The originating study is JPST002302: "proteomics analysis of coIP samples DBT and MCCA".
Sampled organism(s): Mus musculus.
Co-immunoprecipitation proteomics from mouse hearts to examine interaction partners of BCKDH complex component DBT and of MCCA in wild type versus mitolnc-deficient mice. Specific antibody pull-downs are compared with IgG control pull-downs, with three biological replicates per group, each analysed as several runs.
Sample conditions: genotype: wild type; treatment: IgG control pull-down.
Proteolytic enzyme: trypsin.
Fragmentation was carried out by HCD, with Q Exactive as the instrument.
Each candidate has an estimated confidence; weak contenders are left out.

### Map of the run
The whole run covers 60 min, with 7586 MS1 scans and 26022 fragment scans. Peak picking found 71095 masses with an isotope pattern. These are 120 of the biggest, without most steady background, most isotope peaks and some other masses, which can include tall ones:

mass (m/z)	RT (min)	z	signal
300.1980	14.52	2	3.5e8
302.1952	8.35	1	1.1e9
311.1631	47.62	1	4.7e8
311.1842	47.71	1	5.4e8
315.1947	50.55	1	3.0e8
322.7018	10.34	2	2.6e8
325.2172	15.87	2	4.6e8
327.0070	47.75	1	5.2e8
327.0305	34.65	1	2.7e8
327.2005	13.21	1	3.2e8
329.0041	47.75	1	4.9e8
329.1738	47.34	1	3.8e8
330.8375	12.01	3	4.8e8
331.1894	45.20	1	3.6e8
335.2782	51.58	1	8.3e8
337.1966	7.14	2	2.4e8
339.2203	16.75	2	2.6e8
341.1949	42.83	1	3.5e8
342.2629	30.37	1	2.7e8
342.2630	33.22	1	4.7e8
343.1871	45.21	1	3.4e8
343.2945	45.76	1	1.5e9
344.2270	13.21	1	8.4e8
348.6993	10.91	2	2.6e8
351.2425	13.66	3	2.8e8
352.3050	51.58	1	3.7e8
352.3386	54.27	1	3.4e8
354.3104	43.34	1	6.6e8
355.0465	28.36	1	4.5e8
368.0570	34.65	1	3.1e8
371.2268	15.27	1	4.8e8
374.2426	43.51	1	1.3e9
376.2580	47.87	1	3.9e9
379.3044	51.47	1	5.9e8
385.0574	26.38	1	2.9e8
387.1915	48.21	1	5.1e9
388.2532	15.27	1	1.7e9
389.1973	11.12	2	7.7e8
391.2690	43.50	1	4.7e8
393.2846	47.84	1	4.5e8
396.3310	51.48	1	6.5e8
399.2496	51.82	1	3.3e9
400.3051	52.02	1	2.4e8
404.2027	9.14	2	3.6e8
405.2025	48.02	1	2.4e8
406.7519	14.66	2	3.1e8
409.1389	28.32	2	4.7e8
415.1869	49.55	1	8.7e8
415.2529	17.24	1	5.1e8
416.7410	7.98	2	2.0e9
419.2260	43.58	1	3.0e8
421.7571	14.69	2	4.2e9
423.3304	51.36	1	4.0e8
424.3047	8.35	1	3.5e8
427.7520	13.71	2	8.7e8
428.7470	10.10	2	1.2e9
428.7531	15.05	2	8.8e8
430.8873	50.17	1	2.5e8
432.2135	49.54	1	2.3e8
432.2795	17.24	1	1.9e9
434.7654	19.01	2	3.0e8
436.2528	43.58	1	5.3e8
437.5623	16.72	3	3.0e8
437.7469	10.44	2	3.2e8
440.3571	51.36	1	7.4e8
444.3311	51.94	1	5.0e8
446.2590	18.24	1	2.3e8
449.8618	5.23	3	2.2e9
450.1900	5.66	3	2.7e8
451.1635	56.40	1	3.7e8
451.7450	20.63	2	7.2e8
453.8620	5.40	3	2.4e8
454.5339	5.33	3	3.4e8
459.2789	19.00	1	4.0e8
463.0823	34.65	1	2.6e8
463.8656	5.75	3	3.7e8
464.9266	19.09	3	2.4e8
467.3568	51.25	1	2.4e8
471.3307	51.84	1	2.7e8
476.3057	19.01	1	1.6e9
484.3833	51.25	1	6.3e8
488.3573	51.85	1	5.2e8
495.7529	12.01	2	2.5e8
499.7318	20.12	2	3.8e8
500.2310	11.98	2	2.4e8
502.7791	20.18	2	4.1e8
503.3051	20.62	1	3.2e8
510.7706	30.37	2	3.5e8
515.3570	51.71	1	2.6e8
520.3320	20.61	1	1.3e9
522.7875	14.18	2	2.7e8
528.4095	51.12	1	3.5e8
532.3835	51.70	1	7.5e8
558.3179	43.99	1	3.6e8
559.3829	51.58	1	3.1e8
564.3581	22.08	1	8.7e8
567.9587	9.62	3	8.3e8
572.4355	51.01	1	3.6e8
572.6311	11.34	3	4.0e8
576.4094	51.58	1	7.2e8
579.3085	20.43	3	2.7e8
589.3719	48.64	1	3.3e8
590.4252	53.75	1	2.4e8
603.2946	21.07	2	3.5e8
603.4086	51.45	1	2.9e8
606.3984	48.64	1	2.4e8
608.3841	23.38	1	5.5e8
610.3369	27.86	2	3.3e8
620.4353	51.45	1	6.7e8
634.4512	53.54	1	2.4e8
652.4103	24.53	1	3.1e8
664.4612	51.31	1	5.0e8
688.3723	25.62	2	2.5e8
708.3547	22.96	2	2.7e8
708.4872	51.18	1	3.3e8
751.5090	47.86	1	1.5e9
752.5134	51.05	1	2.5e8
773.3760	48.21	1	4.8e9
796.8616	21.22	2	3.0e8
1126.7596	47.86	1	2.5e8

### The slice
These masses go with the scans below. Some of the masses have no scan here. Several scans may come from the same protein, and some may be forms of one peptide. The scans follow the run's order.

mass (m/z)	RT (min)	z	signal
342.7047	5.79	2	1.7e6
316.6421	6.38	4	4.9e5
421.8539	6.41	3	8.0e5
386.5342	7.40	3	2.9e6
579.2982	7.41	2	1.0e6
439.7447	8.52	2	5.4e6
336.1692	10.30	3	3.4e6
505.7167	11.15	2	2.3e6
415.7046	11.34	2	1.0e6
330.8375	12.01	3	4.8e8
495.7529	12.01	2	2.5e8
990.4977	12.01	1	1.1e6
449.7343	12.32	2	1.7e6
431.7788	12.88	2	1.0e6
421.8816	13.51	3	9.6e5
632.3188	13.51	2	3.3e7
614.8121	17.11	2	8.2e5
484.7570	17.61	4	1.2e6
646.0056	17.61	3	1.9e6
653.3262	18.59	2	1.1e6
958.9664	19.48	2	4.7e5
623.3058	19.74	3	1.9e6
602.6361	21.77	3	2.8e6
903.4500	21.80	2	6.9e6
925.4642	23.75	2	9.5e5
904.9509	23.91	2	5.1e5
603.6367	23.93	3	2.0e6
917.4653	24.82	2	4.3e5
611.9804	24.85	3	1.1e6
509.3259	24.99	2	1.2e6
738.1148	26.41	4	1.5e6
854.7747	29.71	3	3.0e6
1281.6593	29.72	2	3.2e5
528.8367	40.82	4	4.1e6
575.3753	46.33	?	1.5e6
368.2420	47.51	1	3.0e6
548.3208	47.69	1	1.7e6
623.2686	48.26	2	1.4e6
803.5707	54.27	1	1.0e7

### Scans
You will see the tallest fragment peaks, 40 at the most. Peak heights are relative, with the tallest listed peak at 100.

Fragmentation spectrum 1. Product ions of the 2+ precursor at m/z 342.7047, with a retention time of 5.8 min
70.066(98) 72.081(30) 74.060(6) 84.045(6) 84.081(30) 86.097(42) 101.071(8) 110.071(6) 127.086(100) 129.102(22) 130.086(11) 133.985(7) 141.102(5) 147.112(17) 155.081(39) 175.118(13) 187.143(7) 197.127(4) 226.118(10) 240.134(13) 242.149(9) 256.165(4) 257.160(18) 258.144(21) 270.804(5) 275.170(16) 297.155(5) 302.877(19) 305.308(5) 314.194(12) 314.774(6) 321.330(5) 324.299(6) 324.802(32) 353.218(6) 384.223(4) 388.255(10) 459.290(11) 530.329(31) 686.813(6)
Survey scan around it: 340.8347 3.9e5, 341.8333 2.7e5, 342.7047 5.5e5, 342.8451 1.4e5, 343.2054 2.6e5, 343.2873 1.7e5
Peptide matches:
1. GPAAIQK, probability 0.99
Annotation:
127.086 a2
70.066 Imm-P
86.097 Imm-L/I
155.081 b2
530.329 y5
84.081 Imm-K-NH3
129.102 y1-H2O
258.144 y2-NH3
257.160 y2-H2O
147.112 y1
275.170 y2
240.134 int PAA
314.194 y6(2+)
459.290 y4
130.086 y1-NH3
388.255 y3
226.118 b3
242.149 int IQ
101.071 Imm-Q
84.045 Imm-Q-NH3
353.218 int PAAI
297.155 b4
384.223 int AAIQ
256.165 int AAI

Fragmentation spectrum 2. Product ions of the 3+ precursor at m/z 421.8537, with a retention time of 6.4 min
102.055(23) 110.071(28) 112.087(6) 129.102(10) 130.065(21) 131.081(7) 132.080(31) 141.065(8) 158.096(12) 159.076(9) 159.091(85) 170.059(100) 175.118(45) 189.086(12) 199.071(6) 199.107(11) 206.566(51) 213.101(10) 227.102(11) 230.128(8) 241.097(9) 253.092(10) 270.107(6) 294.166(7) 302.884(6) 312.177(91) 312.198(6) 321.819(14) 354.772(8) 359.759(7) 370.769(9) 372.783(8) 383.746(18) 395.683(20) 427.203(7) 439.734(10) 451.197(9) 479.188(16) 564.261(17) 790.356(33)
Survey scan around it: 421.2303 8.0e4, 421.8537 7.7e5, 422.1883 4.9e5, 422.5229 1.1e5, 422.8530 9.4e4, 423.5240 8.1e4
Peptide matches:
1. WASEPEHDHR, probability 0.99
Annotation:
312.177 y2
159.091 Imm-W
175.118 y1
790.356 y6
110.071 Imm-H
102.055 Imm-E
395.683 y6(2+)
564.261 y4
479.188 int PEHD
227.102 int EP
199.107 int EP-CO
253.092 int HD
451.197 y7-H2O(2+)
159.076 int AS
141.065 int AS-H2O
230.128 a2
427.203 y3
294.166 y2-H2O
131.081 int AS-CO
112.087 Imm-R-NH3

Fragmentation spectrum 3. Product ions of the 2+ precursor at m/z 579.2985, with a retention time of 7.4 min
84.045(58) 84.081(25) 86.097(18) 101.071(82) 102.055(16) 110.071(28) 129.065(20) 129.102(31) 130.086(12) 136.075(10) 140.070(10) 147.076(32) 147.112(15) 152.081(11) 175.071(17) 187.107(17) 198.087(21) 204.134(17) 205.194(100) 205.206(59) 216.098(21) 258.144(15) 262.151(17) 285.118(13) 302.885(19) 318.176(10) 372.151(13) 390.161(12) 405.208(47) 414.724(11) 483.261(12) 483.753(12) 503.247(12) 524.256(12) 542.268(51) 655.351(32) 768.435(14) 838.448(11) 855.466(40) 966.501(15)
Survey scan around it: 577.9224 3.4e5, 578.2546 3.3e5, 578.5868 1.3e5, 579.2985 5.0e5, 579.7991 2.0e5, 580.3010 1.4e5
Peptide matches:
1. SSQSLLHSNGK, probability 0.99
Annotation:
101.071 Imm-Q
84.045 Imm-Q-NH3
542.268 y5
405.208 y4
855.466 y8
655.351 y6
147.076 a2
129.102 y1-H2O
110.071 Imm-H
84.081 Imm-K-NH3
216.098 int SQ
198.087 int SQ-H2O
86.097 Imm-L/I
175.071 b2
204.134 y2
187.107 y2-NH3
147.112 y1
966.501 y9-NH3
768.435 y7
372.151 b4-H2O
285.118 b3-H2O
524.256 y5-H2O
390.161 b4
503.247 b5
483.753 y9-NH3(2+)
483.261 y9-H2O(2+)
130.086 y1-NH3
838.448 y8-NH3
318.176 y3

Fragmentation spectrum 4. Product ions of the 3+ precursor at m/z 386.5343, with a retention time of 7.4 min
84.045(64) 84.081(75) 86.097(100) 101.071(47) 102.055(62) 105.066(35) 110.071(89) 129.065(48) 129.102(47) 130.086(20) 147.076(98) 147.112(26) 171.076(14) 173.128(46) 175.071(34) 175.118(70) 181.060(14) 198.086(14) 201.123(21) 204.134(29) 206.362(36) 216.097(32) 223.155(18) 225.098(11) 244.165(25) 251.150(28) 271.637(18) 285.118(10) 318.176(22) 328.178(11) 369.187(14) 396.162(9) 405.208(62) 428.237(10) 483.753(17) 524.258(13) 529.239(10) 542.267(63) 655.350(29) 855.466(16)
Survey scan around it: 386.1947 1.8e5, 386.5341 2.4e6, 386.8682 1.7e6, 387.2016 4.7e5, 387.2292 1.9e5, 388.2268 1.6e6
The same neutral mass as scan 3, at another charge and at about the same time. Recurring here: that scan's b2, y1, y2, y3, y4, y5, y6 and y8.
Peptide matches:
1. SSQSLLHSNGK, probability 0.99
Annotation:
86.097 Imm-L/I
147.076 a2
110.071 Imm-H
84.081 Imm-K-NH3
84.045 Imm-Q-NH3
542.267 y5
405.208 y4
101.071 Imm-Q
129.102 y1-H2O
173.128 int SL-CO
175.071 b2
216.097 int SQ
655.350 y6
204.134 y2
251.150 int LH
147.112 y1
318.176 y3
201.123 int SL
130.086 y1-NH3
271.637 y5(2+)
223.155 int LH-CO
483.753 y9-NH3(2+)
855.466 y8
198.086 int SQ-H2O
524.258 y5-H2O
328.178 y6(2+)
225.098 int HS
428.237 y8(2+)
285.118 b3-H2O
396.162 int HSNG

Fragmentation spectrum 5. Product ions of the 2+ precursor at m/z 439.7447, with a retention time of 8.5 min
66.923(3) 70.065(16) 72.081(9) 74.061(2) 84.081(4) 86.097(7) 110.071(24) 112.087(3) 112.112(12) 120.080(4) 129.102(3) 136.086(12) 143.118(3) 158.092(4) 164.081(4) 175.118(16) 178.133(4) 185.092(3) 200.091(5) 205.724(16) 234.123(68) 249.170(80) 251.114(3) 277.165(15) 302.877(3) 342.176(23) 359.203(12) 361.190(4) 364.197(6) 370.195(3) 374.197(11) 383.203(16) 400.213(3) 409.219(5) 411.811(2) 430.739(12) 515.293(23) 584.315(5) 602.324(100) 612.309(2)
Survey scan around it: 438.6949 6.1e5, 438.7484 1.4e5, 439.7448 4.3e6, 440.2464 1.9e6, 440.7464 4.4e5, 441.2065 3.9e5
Peptide matches:
1. [Delta:H(2)C(2)]-LHSGVPSR, probability 0.85
Annotation:
602.324 y6
249.170 a2
110.071 Imm-H
342.176 y3-NH3
515.293 y5
175.118 y1
70.065 Imm-P
277.165 b2
112.112 a1
359.203 y3
430.739 p-H2O(2+)
72.081 Imm-V
86.097 Imm-L/I
364.197 b3
584.315 y6-H2O
158.092 y1-NH3
361.190 y7-H2O(2+)
370.195 y7(2+)
112.087 Imm-R-NH3
185.092 int PS

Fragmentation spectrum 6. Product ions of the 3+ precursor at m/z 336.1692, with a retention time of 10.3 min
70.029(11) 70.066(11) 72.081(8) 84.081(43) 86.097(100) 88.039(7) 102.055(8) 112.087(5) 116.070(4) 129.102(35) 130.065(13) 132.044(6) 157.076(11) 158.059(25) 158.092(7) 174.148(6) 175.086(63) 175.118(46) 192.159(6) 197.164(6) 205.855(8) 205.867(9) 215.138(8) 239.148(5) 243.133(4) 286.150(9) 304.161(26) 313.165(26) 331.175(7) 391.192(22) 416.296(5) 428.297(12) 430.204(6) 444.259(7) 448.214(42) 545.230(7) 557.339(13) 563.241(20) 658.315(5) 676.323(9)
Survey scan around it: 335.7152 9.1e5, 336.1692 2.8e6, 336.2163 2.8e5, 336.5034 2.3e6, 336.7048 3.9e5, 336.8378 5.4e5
Peptide matches:
1. W[Oxidation]KIDGSER, probability 0.70
2. KW[Oxidation]IDGSER, probability 0.05
The peaks leave doubt about the order of one residue pair.
Annotation, taking the likeliest candidate:
86.097 Imm-L/I
175.086 a1
175.118 y1
84.081 Imm-K-NH3
448.214 y4
313.165 b2-H2O
304.161 y2
391.192 y3
563.241 y5
676.323 y6
286.150 y2-H2O
102.055 Imm-E
444.259 b3
331.175 b2
545.230 y5-H2O
158.092 y1-NH3
88.039 Imm-D
430.204 y4-H2O
112.087 Imm-R-NH3
658.315 y6-H2O

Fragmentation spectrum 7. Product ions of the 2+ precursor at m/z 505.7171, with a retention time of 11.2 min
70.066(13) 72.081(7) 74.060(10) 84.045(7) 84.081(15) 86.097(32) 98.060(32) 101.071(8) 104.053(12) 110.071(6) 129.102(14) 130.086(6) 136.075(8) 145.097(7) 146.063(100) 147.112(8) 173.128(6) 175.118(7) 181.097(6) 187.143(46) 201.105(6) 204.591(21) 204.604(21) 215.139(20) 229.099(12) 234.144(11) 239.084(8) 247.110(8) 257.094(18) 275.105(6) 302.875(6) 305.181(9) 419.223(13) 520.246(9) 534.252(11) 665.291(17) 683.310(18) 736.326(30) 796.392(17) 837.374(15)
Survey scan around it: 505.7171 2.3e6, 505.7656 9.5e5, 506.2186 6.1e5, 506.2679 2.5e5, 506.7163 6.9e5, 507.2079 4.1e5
Peptide matches:
1. [Delta:H(2)C(2)]-M[Oxidation]TAMDNASK, probability 0.90
Annotation:
146.063 a1
736.326 y7
257.094 b2-H2O
665.291 y6
84.081 Imm-K-NH3
837.374 y8
129.102 y1-H2O
419.223 y4
104.053 Imm-M
534.252 y5
234.144 y2
74.060 Imm-T
305.181 y3
147.112 y1
247.110 a2
275.105 b2
130.086 y1-NH3

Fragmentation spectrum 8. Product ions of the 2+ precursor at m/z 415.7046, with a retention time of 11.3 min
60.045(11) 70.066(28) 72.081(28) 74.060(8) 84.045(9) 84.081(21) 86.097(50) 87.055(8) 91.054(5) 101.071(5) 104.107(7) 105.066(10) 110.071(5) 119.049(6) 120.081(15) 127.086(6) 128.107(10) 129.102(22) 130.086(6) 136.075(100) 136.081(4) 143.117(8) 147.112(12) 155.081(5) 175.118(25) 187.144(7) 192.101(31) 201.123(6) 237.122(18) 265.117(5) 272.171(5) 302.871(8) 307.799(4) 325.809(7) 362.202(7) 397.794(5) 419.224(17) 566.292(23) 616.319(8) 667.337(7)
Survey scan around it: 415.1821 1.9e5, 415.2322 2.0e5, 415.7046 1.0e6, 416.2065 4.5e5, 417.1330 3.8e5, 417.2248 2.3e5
Peptide matches:
1. YTFGGGTK, probability 0.99
Annotation:
136.075 Imm-Y
566.292 y6
129.102 y1-H2O
84.081 Imm-K-NH3
237.122 a2
419.224 y5
120.081 Imm-F
147.112 y1
74.060 Imm-T
667.337 y7
362.202 y4
130.086 y1-NH3
265.117 b2

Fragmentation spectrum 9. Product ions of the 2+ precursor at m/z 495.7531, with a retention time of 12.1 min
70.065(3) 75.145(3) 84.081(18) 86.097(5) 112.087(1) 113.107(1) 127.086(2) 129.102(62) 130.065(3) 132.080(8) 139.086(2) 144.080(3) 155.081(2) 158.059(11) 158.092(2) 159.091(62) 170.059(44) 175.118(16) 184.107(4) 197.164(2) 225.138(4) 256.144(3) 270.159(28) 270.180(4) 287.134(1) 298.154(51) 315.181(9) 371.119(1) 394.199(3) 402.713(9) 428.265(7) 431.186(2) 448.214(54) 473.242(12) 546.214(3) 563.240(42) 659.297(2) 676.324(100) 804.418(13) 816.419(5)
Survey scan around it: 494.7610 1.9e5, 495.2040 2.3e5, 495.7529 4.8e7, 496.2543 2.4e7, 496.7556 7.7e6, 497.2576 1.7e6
Peptide matches:
1. WKIDGSER, probability 0.99
Annotation:
676.324 y6
159.091 Imm-W
448.214 y4
298.154 b2-NH3
563.240 y5
84.081 Imm-K-NH3
175.118 y1
804.418 y7
315.181 b2
402.713 y7(2+)
428.265 b3
86.097 Imm-L/I
546.214 y5-NH3
394.199 y7-NH3(2+)
659.297 y6-NH3
158.092 y1-NH3
431.186 y4-NH3
287.134 y2-NH3
112.087 Imm-R-NH3

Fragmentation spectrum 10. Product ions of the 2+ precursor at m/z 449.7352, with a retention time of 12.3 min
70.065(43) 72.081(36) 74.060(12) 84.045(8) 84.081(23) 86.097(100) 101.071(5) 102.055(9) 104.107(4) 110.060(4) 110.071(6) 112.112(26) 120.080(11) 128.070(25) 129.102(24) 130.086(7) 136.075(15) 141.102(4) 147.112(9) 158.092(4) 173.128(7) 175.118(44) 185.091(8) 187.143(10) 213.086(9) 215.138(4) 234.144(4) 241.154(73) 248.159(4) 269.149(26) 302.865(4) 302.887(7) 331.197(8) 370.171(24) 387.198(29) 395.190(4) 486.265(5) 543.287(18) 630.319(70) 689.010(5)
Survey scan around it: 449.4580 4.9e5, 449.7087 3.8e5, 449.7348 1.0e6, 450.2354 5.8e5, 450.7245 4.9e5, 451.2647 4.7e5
Peptide matches:
1. [Delta:H(2)C(2)]-LESGVPDR, probability 0.85
Annotation:
86.097 Imm-L/I
241.154 a2
630.319 y6
175.118 y1
70.065 Imm-P
72.081 Imm-V
387.198 y3
112.112 a1
269.149 b2
370.171 y3-NH3
543.287 y5
213.086 int PD
102.055 Imm-E
185.091 int PD-CO
84.045 Imm-E-H2O
486.265 y4
158.092 y1-NH3
395.190 b4-H2O

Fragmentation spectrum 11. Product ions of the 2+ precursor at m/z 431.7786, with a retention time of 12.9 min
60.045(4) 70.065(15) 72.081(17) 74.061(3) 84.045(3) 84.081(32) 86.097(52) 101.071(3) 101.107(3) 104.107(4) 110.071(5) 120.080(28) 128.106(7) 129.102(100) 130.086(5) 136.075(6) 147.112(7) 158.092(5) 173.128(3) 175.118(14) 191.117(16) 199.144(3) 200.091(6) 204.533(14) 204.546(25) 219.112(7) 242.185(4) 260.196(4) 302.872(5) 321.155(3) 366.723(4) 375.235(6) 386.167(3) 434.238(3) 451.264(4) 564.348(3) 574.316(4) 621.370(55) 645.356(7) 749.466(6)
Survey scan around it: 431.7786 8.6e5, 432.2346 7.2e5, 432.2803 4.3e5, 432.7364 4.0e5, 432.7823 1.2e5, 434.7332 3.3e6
Peptide matches:
1. IKGILYR, probability 0.90
Annotation:
621.370 y5
86.097 Imm-L/I
84.081 Imm-K-NH3
175.118 y1
749.466 y6
136.075 Imm-Y
375.235 y6(2+)
158.092 y1-NH3
366.723 y6-NH3(2+)
451.264 y3
242.185 b2
564.348 y4
101.107 Imm-K
321.155 y2-NH3
434.238 y3-NH3

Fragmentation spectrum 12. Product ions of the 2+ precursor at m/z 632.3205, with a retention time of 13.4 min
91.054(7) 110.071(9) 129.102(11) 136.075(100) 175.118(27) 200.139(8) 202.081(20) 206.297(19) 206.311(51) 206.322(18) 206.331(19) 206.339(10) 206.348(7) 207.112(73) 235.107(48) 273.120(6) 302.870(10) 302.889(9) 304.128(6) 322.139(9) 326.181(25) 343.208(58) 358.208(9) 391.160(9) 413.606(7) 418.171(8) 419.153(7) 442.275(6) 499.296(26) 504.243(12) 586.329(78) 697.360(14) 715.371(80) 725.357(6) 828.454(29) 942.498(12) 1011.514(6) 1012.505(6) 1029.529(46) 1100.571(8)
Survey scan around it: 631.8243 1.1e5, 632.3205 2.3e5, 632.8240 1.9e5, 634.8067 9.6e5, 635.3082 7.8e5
Peptide matches:
1. YASNLESGVPAR, probability 0.99
Annotation:
136.075 Imm-Y
715.371 y7
586.329 y6
207.112 a2
343.208 y3
235.107 b2
1029.529 y10
828.454 y8
175.118 y1
499.296 y5
326.181 y3-NH3
202.081 int SN
697.360 y7-H2O
942.498 y9
322.139 b3
1100.571 y11
418.171 b4-H2O
419.153 b4-NH3
304.128 b3-H2O
273.120 int ASN
1012.505 y10-NH3
1011.514 y10-H2O
442.275 y4

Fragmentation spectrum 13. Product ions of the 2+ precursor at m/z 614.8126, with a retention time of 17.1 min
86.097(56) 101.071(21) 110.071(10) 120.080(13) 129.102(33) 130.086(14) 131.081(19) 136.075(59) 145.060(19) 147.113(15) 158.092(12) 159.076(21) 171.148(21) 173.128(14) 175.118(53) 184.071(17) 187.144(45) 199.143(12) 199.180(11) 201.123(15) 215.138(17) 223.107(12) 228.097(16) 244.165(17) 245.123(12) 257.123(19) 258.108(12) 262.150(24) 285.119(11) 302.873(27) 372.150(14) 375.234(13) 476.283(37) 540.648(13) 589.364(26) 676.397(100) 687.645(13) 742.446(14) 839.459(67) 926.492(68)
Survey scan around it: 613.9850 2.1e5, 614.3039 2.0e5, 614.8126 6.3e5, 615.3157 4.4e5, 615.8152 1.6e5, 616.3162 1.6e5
Peptide matches:
1. GSGTSYSLTISR, probability 0.99
Annotation:
676.397 y6
926.492 y8
839.459 y7
136.075 Imm-Y
86.097 Imm-L/I
175.118 y1
187.144 int LT-CO
476.283 y4
589.364 y5
262.150 y2
159.076 int GT
145.060 b2
131.081 int GT-CO
184.071 b3-H2O
215.138 int LT
201.123 int SL
173.128 int SL-CO
372.150 b5-H2O
375.234 y3
158.092 y1-NH3
245.123 y2-NH3
285.119 b4-H2O

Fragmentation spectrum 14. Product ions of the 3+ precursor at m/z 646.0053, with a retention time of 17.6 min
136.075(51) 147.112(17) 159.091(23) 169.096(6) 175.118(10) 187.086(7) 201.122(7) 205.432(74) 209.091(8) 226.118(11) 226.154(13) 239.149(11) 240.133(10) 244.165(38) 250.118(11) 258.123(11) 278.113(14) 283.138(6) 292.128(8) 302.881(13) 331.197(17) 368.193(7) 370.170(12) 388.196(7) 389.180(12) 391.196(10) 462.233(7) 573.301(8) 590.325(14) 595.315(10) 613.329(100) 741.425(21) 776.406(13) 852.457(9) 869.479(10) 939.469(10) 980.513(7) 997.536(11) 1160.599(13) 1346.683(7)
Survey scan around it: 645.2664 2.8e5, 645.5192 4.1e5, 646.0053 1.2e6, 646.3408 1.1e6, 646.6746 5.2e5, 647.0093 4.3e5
Peptide matches:
1. KNYLAWYQQKPGQSPK, probability 0.99
Annotation:
613.329 y6
136.075 Imm-Y
244.165 y2
159.091 Imm-W
741.425 y7
331.197 y3
147.112 y1
278.113 int NY
590.325 b5
1160.599 y10
776.406 b6
226.154 y2-H2O
389.180 b3-NH3
370.170 int PGQS
226.118 b2-NH3
250.118 int NY-CO
997.536 y9
258.123 int AW
869.479 y8
595.315 y6-H2O
391.196 int NYL
939.469 b7
852.457 y8-NH3
292.128 int YQ
573.301 b5-NH3
388.196 b3-H2O
980.513 y9-NH3
462.233 int NYLA
1346.683 y11
283.138 int PGQ

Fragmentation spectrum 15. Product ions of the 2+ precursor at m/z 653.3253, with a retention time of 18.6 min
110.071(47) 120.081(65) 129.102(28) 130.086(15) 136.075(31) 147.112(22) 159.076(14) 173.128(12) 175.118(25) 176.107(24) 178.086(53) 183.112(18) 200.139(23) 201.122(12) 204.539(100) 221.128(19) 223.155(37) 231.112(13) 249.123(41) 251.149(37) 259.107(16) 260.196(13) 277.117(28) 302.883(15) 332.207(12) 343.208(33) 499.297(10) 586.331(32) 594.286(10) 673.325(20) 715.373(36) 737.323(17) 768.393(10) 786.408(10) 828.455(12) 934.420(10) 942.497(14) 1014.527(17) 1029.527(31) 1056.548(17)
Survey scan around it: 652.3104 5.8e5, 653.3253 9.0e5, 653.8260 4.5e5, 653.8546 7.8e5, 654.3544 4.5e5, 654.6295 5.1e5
Relative to scan 12, this peptide measures about 42.01 Da heavier. The peaks in common include scan 12's y1, y3, y5, y6, y7, y8, y9 and y10. Moved by the same mass: scan 12's b2 to 277.117.
Peptide matches:
1. [Acetyl]-YASNLESGVPAR, probability 0.85
Annotation:
178.086 a1
249.123 a2
715.373 y7
343.208 y3
586.331 y6
136.075 Imm-Y
1029.527 y10
277.117 b2
175.118 y1
259.107 b2-H2O
942.497 y9
828.455 y8
499.297 y5

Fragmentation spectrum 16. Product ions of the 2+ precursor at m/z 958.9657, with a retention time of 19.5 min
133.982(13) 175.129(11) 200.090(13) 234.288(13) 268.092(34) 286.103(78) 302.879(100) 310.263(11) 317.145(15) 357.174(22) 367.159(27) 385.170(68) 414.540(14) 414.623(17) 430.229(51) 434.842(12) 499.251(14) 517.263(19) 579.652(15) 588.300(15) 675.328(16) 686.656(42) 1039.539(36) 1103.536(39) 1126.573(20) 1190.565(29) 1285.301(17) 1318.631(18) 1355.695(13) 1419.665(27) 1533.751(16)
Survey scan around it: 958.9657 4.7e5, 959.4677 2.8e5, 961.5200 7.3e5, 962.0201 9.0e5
Peptide matches:
1. [Acetyl]-ENVLTQSPAIM[Oxidation]SASPGEK, probability 0.99
Annotation:
286.103 b2
385.170 b3
430.229 y4
1103.536 y11
1039.539 y11-CH4SO
268.092 b2-H2O
1190.565 y12
367.159 b3-H2O
1419.665 y14
357.174 a3
1126.573 y12-CH4SO
517.263 y5
1318.631 y13
675.328 y7
588.300 y6
317.145 int TQS
499.251 y5-H2O

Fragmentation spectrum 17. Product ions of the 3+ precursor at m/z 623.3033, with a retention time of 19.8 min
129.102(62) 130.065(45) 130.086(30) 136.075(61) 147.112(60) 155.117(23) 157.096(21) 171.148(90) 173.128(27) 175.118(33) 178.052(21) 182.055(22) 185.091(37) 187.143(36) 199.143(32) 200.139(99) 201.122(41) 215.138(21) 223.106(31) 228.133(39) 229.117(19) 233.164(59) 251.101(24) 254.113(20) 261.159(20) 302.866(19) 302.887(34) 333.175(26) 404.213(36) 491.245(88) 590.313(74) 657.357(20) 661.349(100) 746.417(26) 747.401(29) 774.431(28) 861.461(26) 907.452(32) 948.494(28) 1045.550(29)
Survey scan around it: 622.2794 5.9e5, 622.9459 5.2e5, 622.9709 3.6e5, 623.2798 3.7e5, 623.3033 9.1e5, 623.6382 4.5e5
Peptide matches:
1. NIMM[Oxidation]TQSPSSLAVSAGEK via the M+1 peak, probability 0.65
2. NIM[Oxidation]MTQSPSSLAVSAGEK via the M+1 peak, probability 0.35
Too few site-determining ions to place the modification firmly.
Annotation, taking the likeliest candidate:
661.349 y7
200.139 a2
491.245 y5
590.313 y6
129.102 y1-H2O
147.112 y1
201.122 int SL
228.133 b2
185.091 int SP
404.213 y4
130.086 y1-NH3
1045.550 y11
948.494 y10
774.431 y8
173.128 int SL-CO
333.175 y3
861.461 y9
157.096 int SP-CO

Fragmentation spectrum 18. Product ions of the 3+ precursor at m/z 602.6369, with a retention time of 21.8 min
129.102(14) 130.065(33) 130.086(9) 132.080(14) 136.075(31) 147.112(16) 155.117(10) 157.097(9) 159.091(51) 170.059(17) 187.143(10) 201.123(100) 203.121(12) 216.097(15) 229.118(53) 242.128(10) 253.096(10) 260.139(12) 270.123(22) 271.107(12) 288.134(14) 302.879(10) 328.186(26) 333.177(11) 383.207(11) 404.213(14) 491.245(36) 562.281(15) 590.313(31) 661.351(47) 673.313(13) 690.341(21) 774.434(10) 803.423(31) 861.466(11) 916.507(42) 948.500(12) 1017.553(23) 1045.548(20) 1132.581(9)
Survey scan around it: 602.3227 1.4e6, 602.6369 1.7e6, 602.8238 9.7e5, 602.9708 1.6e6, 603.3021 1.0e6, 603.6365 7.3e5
Peptide matches:
1. DIVMSQSPSSLAVSAGEK, probability 0.99
Annotation:
201.123 a2
229.118 b2
661.351 y7
491.245 y5
590.313 y6
328.186 b3
1045.548 y11
147.112 y1
216.097 int SQ
404.213 y4
129.102 y1-H2O
948.500 y10
861.466 y9
333.177 y3
774.434 y8
1132.581 y12
130.086 y1-NH3

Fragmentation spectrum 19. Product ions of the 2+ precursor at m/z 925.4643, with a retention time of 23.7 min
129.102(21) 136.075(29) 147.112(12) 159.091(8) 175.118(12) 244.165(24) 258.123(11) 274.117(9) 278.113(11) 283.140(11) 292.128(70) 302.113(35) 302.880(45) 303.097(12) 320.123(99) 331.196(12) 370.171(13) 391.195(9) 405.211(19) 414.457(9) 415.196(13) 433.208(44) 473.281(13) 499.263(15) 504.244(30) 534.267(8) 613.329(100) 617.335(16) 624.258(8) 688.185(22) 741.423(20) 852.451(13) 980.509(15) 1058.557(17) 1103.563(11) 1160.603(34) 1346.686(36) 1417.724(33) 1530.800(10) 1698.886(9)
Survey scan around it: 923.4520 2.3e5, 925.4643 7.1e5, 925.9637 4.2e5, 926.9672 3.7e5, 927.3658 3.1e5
Against scan 14, this peptide measures about 86.08 Da lighter. Recurring here: that scan's y1, y2, y3, y6, y7, y10 and y11. Shifted by that mass: that scan's b5 to 504.244 (b4 here).
Peptide matches:
1. [Acetyl]-NYLAWYQQKPGQSPK, probability 0.50
Annotation:
613.329 y6
320.123 b2
292.128 a2
433.208 b3
1346.686 y11
302.113 b2-H2O
1160.603 y10
1417.724 y12
504.244 b4
136.075 Imm-Y
244.165 y2
129.102 y1-H2O
741.423 y7
405.211 a3
980.509 y9-NH3
415.196 b3-H2O
370.171 int PGQS
852.451 y8-NH3
147.112 y1
303.097 b2-NH3
331.196 y3
258.123 int AW
283.140 int PGQ
1530.800 y13
534.267 int YLAW
159.091 Imm-W

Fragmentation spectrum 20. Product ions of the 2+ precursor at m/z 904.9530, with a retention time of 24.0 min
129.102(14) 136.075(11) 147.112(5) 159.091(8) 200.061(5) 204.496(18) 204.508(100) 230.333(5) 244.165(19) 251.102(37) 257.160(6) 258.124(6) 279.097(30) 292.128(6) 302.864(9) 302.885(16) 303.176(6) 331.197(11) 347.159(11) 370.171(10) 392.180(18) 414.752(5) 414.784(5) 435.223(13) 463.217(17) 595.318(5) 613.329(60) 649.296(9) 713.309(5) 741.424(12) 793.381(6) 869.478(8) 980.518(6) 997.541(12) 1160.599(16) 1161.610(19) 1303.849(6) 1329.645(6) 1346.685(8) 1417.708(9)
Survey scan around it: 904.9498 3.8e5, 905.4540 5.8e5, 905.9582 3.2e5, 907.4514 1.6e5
Relative to scan 14, the neutral mass is about 127.10 Da lighter. The peaks in common include that scan's y2, y3, y6, y7, y8, y9, y10 and y11. Moved by the same mass: scan 14's b5 to 463.217 (b4 here), b6 to 649.296 (b5 here).
Peptide matches:
1. N[Deamidated]YLAWYQQKPGQSPK, probability 0.98
Annotation:
613.329 y6
251.102 a2
279.097 b2
244.165 y2
1161.610 y10 13C
392.180 b3
463.217 b4
1160.599 y10
129.102 y1-H2O
435.223 a4
741.424 y7
997.541 y9
136.075 Imm-Y
331.197 y3
370.171 int PGQS
1417.708 y12
649.296 b5
1346.685 y11
869.478 y8
159.091 Imm-W
258.124 int AW
257.160 int QK
980.518 y9-NH3
292.128 int YQ
1329.645 y11-NH3
595.318 y6-H2O
147.112 y1

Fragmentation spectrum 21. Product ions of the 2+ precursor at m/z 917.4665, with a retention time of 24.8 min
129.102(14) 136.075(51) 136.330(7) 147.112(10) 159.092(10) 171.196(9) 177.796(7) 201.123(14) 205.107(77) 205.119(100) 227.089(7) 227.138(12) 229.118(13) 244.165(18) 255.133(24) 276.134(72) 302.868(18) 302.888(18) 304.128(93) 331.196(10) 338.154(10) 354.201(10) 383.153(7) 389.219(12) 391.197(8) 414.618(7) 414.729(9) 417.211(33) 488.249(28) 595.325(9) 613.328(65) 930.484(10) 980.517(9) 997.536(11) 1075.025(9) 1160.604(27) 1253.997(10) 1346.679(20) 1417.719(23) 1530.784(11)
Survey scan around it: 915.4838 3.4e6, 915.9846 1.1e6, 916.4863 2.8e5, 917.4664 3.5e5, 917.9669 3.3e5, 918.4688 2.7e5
Against scan 20, the neutral mass is about 25.03 Da heavier. Shared peaks include scan 20's y1, y2, y3, y6, y9, y10, y11 and y12. Shifted by that mass: that scan's b2 to 304.128, b3 to 417.211, b4 to 488.249.
Peptide matches:
1. [Delta:H(2)C(2)]-NYLAWYQQKPGQSPK, probability 0.85
Annotation:
304.128 b2
276.134 a2
613.328 y6
136.075 Imm-Y
417.211 b3
488.249 b4
1160.604 y10
1417.719 y12
1346.679 y11
244.165 y2
129.102 y1-H2O
227.138 y2-NH3
389.219 a3
1530.784 y13
997.536 y9
331.196 y3
159.092 Imm-W
147.112 y1
980.517 y9-NH3

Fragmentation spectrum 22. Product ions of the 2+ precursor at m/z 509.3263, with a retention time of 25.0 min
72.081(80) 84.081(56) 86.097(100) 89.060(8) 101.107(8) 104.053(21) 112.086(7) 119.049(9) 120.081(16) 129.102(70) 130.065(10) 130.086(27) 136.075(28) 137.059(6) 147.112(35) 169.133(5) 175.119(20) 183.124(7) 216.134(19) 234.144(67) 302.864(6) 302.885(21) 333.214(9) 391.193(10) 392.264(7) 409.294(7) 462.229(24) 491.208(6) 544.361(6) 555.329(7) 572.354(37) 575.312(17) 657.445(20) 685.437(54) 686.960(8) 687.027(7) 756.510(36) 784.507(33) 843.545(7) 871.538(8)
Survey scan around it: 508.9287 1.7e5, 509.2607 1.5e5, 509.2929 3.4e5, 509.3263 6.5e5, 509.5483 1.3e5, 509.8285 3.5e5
Peptide matches:
1. [Delta:H(2)C(2)]-RLIYLVSK, probability 0.85
Annotation:
86.097 Imm-L/I
72.081 Imm-V
129.102 y1-H2O
234.144 y2
84.081 Imm-K-NH3
685.437 b5
572.354 b4
756.510 a6
147.112 y1
784.507 b6
136.075 Imm-Y
130.086 y1-NH3
657.445 a5
216.134 y2-H2O
333.214 y3
871.538 b7
101.107 Imm-K
843.545 a7
392.264 b3-NH3
409.294 b3
112.086 Imm-R-NH3
183.124 b1
555.329 b4-NH3
544.361 a4

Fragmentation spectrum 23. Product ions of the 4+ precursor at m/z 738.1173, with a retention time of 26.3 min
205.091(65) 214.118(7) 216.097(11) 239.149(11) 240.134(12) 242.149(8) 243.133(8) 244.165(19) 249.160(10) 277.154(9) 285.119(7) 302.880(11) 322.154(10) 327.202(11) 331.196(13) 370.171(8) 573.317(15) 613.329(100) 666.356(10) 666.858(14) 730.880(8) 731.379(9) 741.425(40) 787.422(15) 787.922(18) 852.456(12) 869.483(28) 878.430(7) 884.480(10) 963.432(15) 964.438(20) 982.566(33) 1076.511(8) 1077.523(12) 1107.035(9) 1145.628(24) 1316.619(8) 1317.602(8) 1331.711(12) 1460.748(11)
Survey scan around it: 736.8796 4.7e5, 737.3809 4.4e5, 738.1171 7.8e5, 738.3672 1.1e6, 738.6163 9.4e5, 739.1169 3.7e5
Peptide matches:
1. SSQSIVHSNGNTYLEWYLQKPGQSPK via the M+1 peak, probability 0.90
Annotation:
613.329 y6
741.425 y7
982.566 y9
869.483 y8
1145.628 y10
244.165 y2
787.922 y13(2+) 13C
787.422 y13(2+)
573.317 y10(2+)
666.858 y11(2+) 13C
331.196 y3
852.456 y8-NH3
1331.711 y11
216.097 int SQ
1460.748 y12
666.356 y11(2+)
249.160 int YL-CO
731.379 y12(2+) 13C
277.154 int YL
370.171 int PGQS
242.149 int LQ
243.133 int LE
730.880 y12(2+)
285.119 b3-H2O

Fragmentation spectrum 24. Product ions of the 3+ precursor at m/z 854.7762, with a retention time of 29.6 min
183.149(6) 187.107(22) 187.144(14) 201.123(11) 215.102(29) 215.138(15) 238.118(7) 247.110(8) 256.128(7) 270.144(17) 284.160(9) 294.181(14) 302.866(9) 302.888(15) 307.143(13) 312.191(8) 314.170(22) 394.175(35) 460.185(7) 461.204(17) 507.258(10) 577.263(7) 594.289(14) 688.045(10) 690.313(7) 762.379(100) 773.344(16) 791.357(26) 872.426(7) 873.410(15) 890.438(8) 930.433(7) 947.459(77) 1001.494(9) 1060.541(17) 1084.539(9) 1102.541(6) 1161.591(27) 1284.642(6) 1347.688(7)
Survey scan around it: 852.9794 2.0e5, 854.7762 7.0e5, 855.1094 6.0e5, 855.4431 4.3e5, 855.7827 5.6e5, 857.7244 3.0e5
Peptide matches:
1. DVVM[Oxidation]TQTPLTLSVTIGQPASISC[Carbamidomethyl]K, probability 0.99
Annotation:
762.379 y7
947.459 y9
394.175 y3
215.102 b2
1161.591 y11
791.357 b7
187.107 a2
314.170 b3
461.204 b4
1060.541 y10
773.344 b7-H2O
215.138 int LT
873.410 y8-NH3
294.181 int TPL-H2O
187.144 int LT-CO
594.289 y5
307.143 y2
201.123 int LS
507.258 y4
1001.494 b9
1084.539 b10-H2O
312.191 int TPL
890.438 y8
247.110 int VM[Oxidation]
1347.688 y13
238.118 int PAS-H2O
256.128 int PAS
690.313 b6
930.433 y9-NH3
577.263 y5-NH3
872.426 y8-H2O
1102.541 b10
1284.642 b12-H2O

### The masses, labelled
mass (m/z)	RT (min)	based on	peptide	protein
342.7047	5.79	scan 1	GPAAIQK	KRT9 of Homo sapiens (or a close relative), a contaminant
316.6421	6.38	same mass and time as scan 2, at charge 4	WASEPEHDHR	Cyc1
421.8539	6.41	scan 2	WASEPEHDHR	Cyc1
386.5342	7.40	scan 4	SSQSLLHSNGK	Igk
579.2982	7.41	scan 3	SSQSLLHSNGK	Igk
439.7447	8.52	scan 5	[Delta:H(2)C(2)]-LHSGVPSR	a variant or close relative of Igk
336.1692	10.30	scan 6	W[Oxidation]KIDGSER (uncertain)	Igk, if the peptide is right
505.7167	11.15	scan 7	[Delta:H(2)C(2)]-M[Oxidation]TAMDNASK	Atp5f1c
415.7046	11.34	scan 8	YTFGGGTK	a variant or close relative of Igk
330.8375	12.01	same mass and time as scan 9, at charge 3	WKIDGSER	Igk
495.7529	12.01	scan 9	WKIDGSER	Igk
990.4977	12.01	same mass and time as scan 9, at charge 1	WKIDGSER	Igk
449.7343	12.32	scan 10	[Delta:H(2)C(2)]-LESGVPDR	Igk
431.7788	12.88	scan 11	IKGILYR	Atp5f1c
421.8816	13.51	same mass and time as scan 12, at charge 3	YASNLESGVPAR	a variant or close relative of Igk
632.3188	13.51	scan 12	YASNLESGVPAR	a variant or close relative of Igk
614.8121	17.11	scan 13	GSGTSYSLTISR	a variant or close relative of Igk
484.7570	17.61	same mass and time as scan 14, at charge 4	KNYLAWYQQKPGQSPK	a variant or close relative of Igk
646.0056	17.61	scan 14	KNYLAWYQQKPGQSPK	a variant or close relative of Igk
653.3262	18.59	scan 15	[Acetyl]-YASNLESGVPAR	a variant or close relative of Igk
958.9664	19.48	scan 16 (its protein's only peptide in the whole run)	[Acetyl]-ENVLTQSPAIM[Oxidation]SASPGEK	Anti-VIPase light chain variable region (Q8K1F0) (rests on one peptide)
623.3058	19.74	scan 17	NIMM[Oxidation]TQSPSSLAVSAGEK via the M+1 peak (site uncertain)	a variant or close relative of Igkv8-30
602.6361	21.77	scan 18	DIVMSQSPSSLAVSAGEK	a variant or close relative of Igkv8-30
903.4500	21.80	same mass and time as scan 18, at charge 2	DIVMSQSPSSLAVSAGEK	a variant or close relative of Igkv8-30
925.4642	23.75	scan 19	[Acetyl]-NYLAWYQQKPGQSPK (uncertain)	a variant or close relative of Igk, if the peptide is right
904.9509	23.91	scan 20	N[Deamidated]YLAWYQQKPGQSPK	a variant or close relative of Igk
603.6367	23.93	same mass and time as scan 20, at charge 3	N[Deamidated]YLAWYQQKPGQSPK	a variant or close relative of Igk
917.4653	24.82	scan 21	[Delta:H(2)C(2)]-NYLAWYQQKPGQSPK	a variant or close relative of Igk
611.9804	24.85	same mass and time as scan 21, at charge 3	[Delta:H(2)C(2)]-NYLAWYQQKPGQSPK	a variant or close relative of Igk
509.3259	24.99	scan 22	[Delta:H(2)C(2)]-RLIYLVSK	a variant or close relative of Igk
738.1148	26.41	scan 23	SSQSIVHSNGNTYLEWYLQKPGQSPK via the M+1 peak	-
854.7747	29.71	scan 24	DVVM[Oxidation]TQTPLTLSVTIGQPASISC[Carbamidomethyl]K	Igk
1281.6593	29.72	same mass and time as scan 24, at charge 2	DVVM[Oxidation]TQTPLTLSVTIGQPASISC[Carbamidomethyl]K	Igk
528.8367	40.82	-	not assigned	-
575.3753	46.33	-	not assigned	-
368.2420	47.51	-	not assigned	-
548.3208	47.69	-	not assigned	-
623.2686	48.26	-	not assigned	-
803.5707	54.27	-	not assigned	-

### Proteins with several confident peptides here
- Scans 3, 4, 5, 8, 9, 10, 12, 13, 14, 15, 20, 21, 22 and 24: 11 peptides of Igk protein (Igk, Q58EU8) or of its close relatives. Scans 6 and 19 may belong here too.
- Scans 7 and 11: 2 peptides of ATP synthase F(1) complex subunit gamma, mitochondrial (Atp5f1c, Q91VR2). These scans cover residues 137-143 and 254-262 of its 298 residues.
- Scans 17 and 18: 2 peptides of ENSMUSG00000076577 protein (Igkv8-30, Q52L64) or of its close relatives.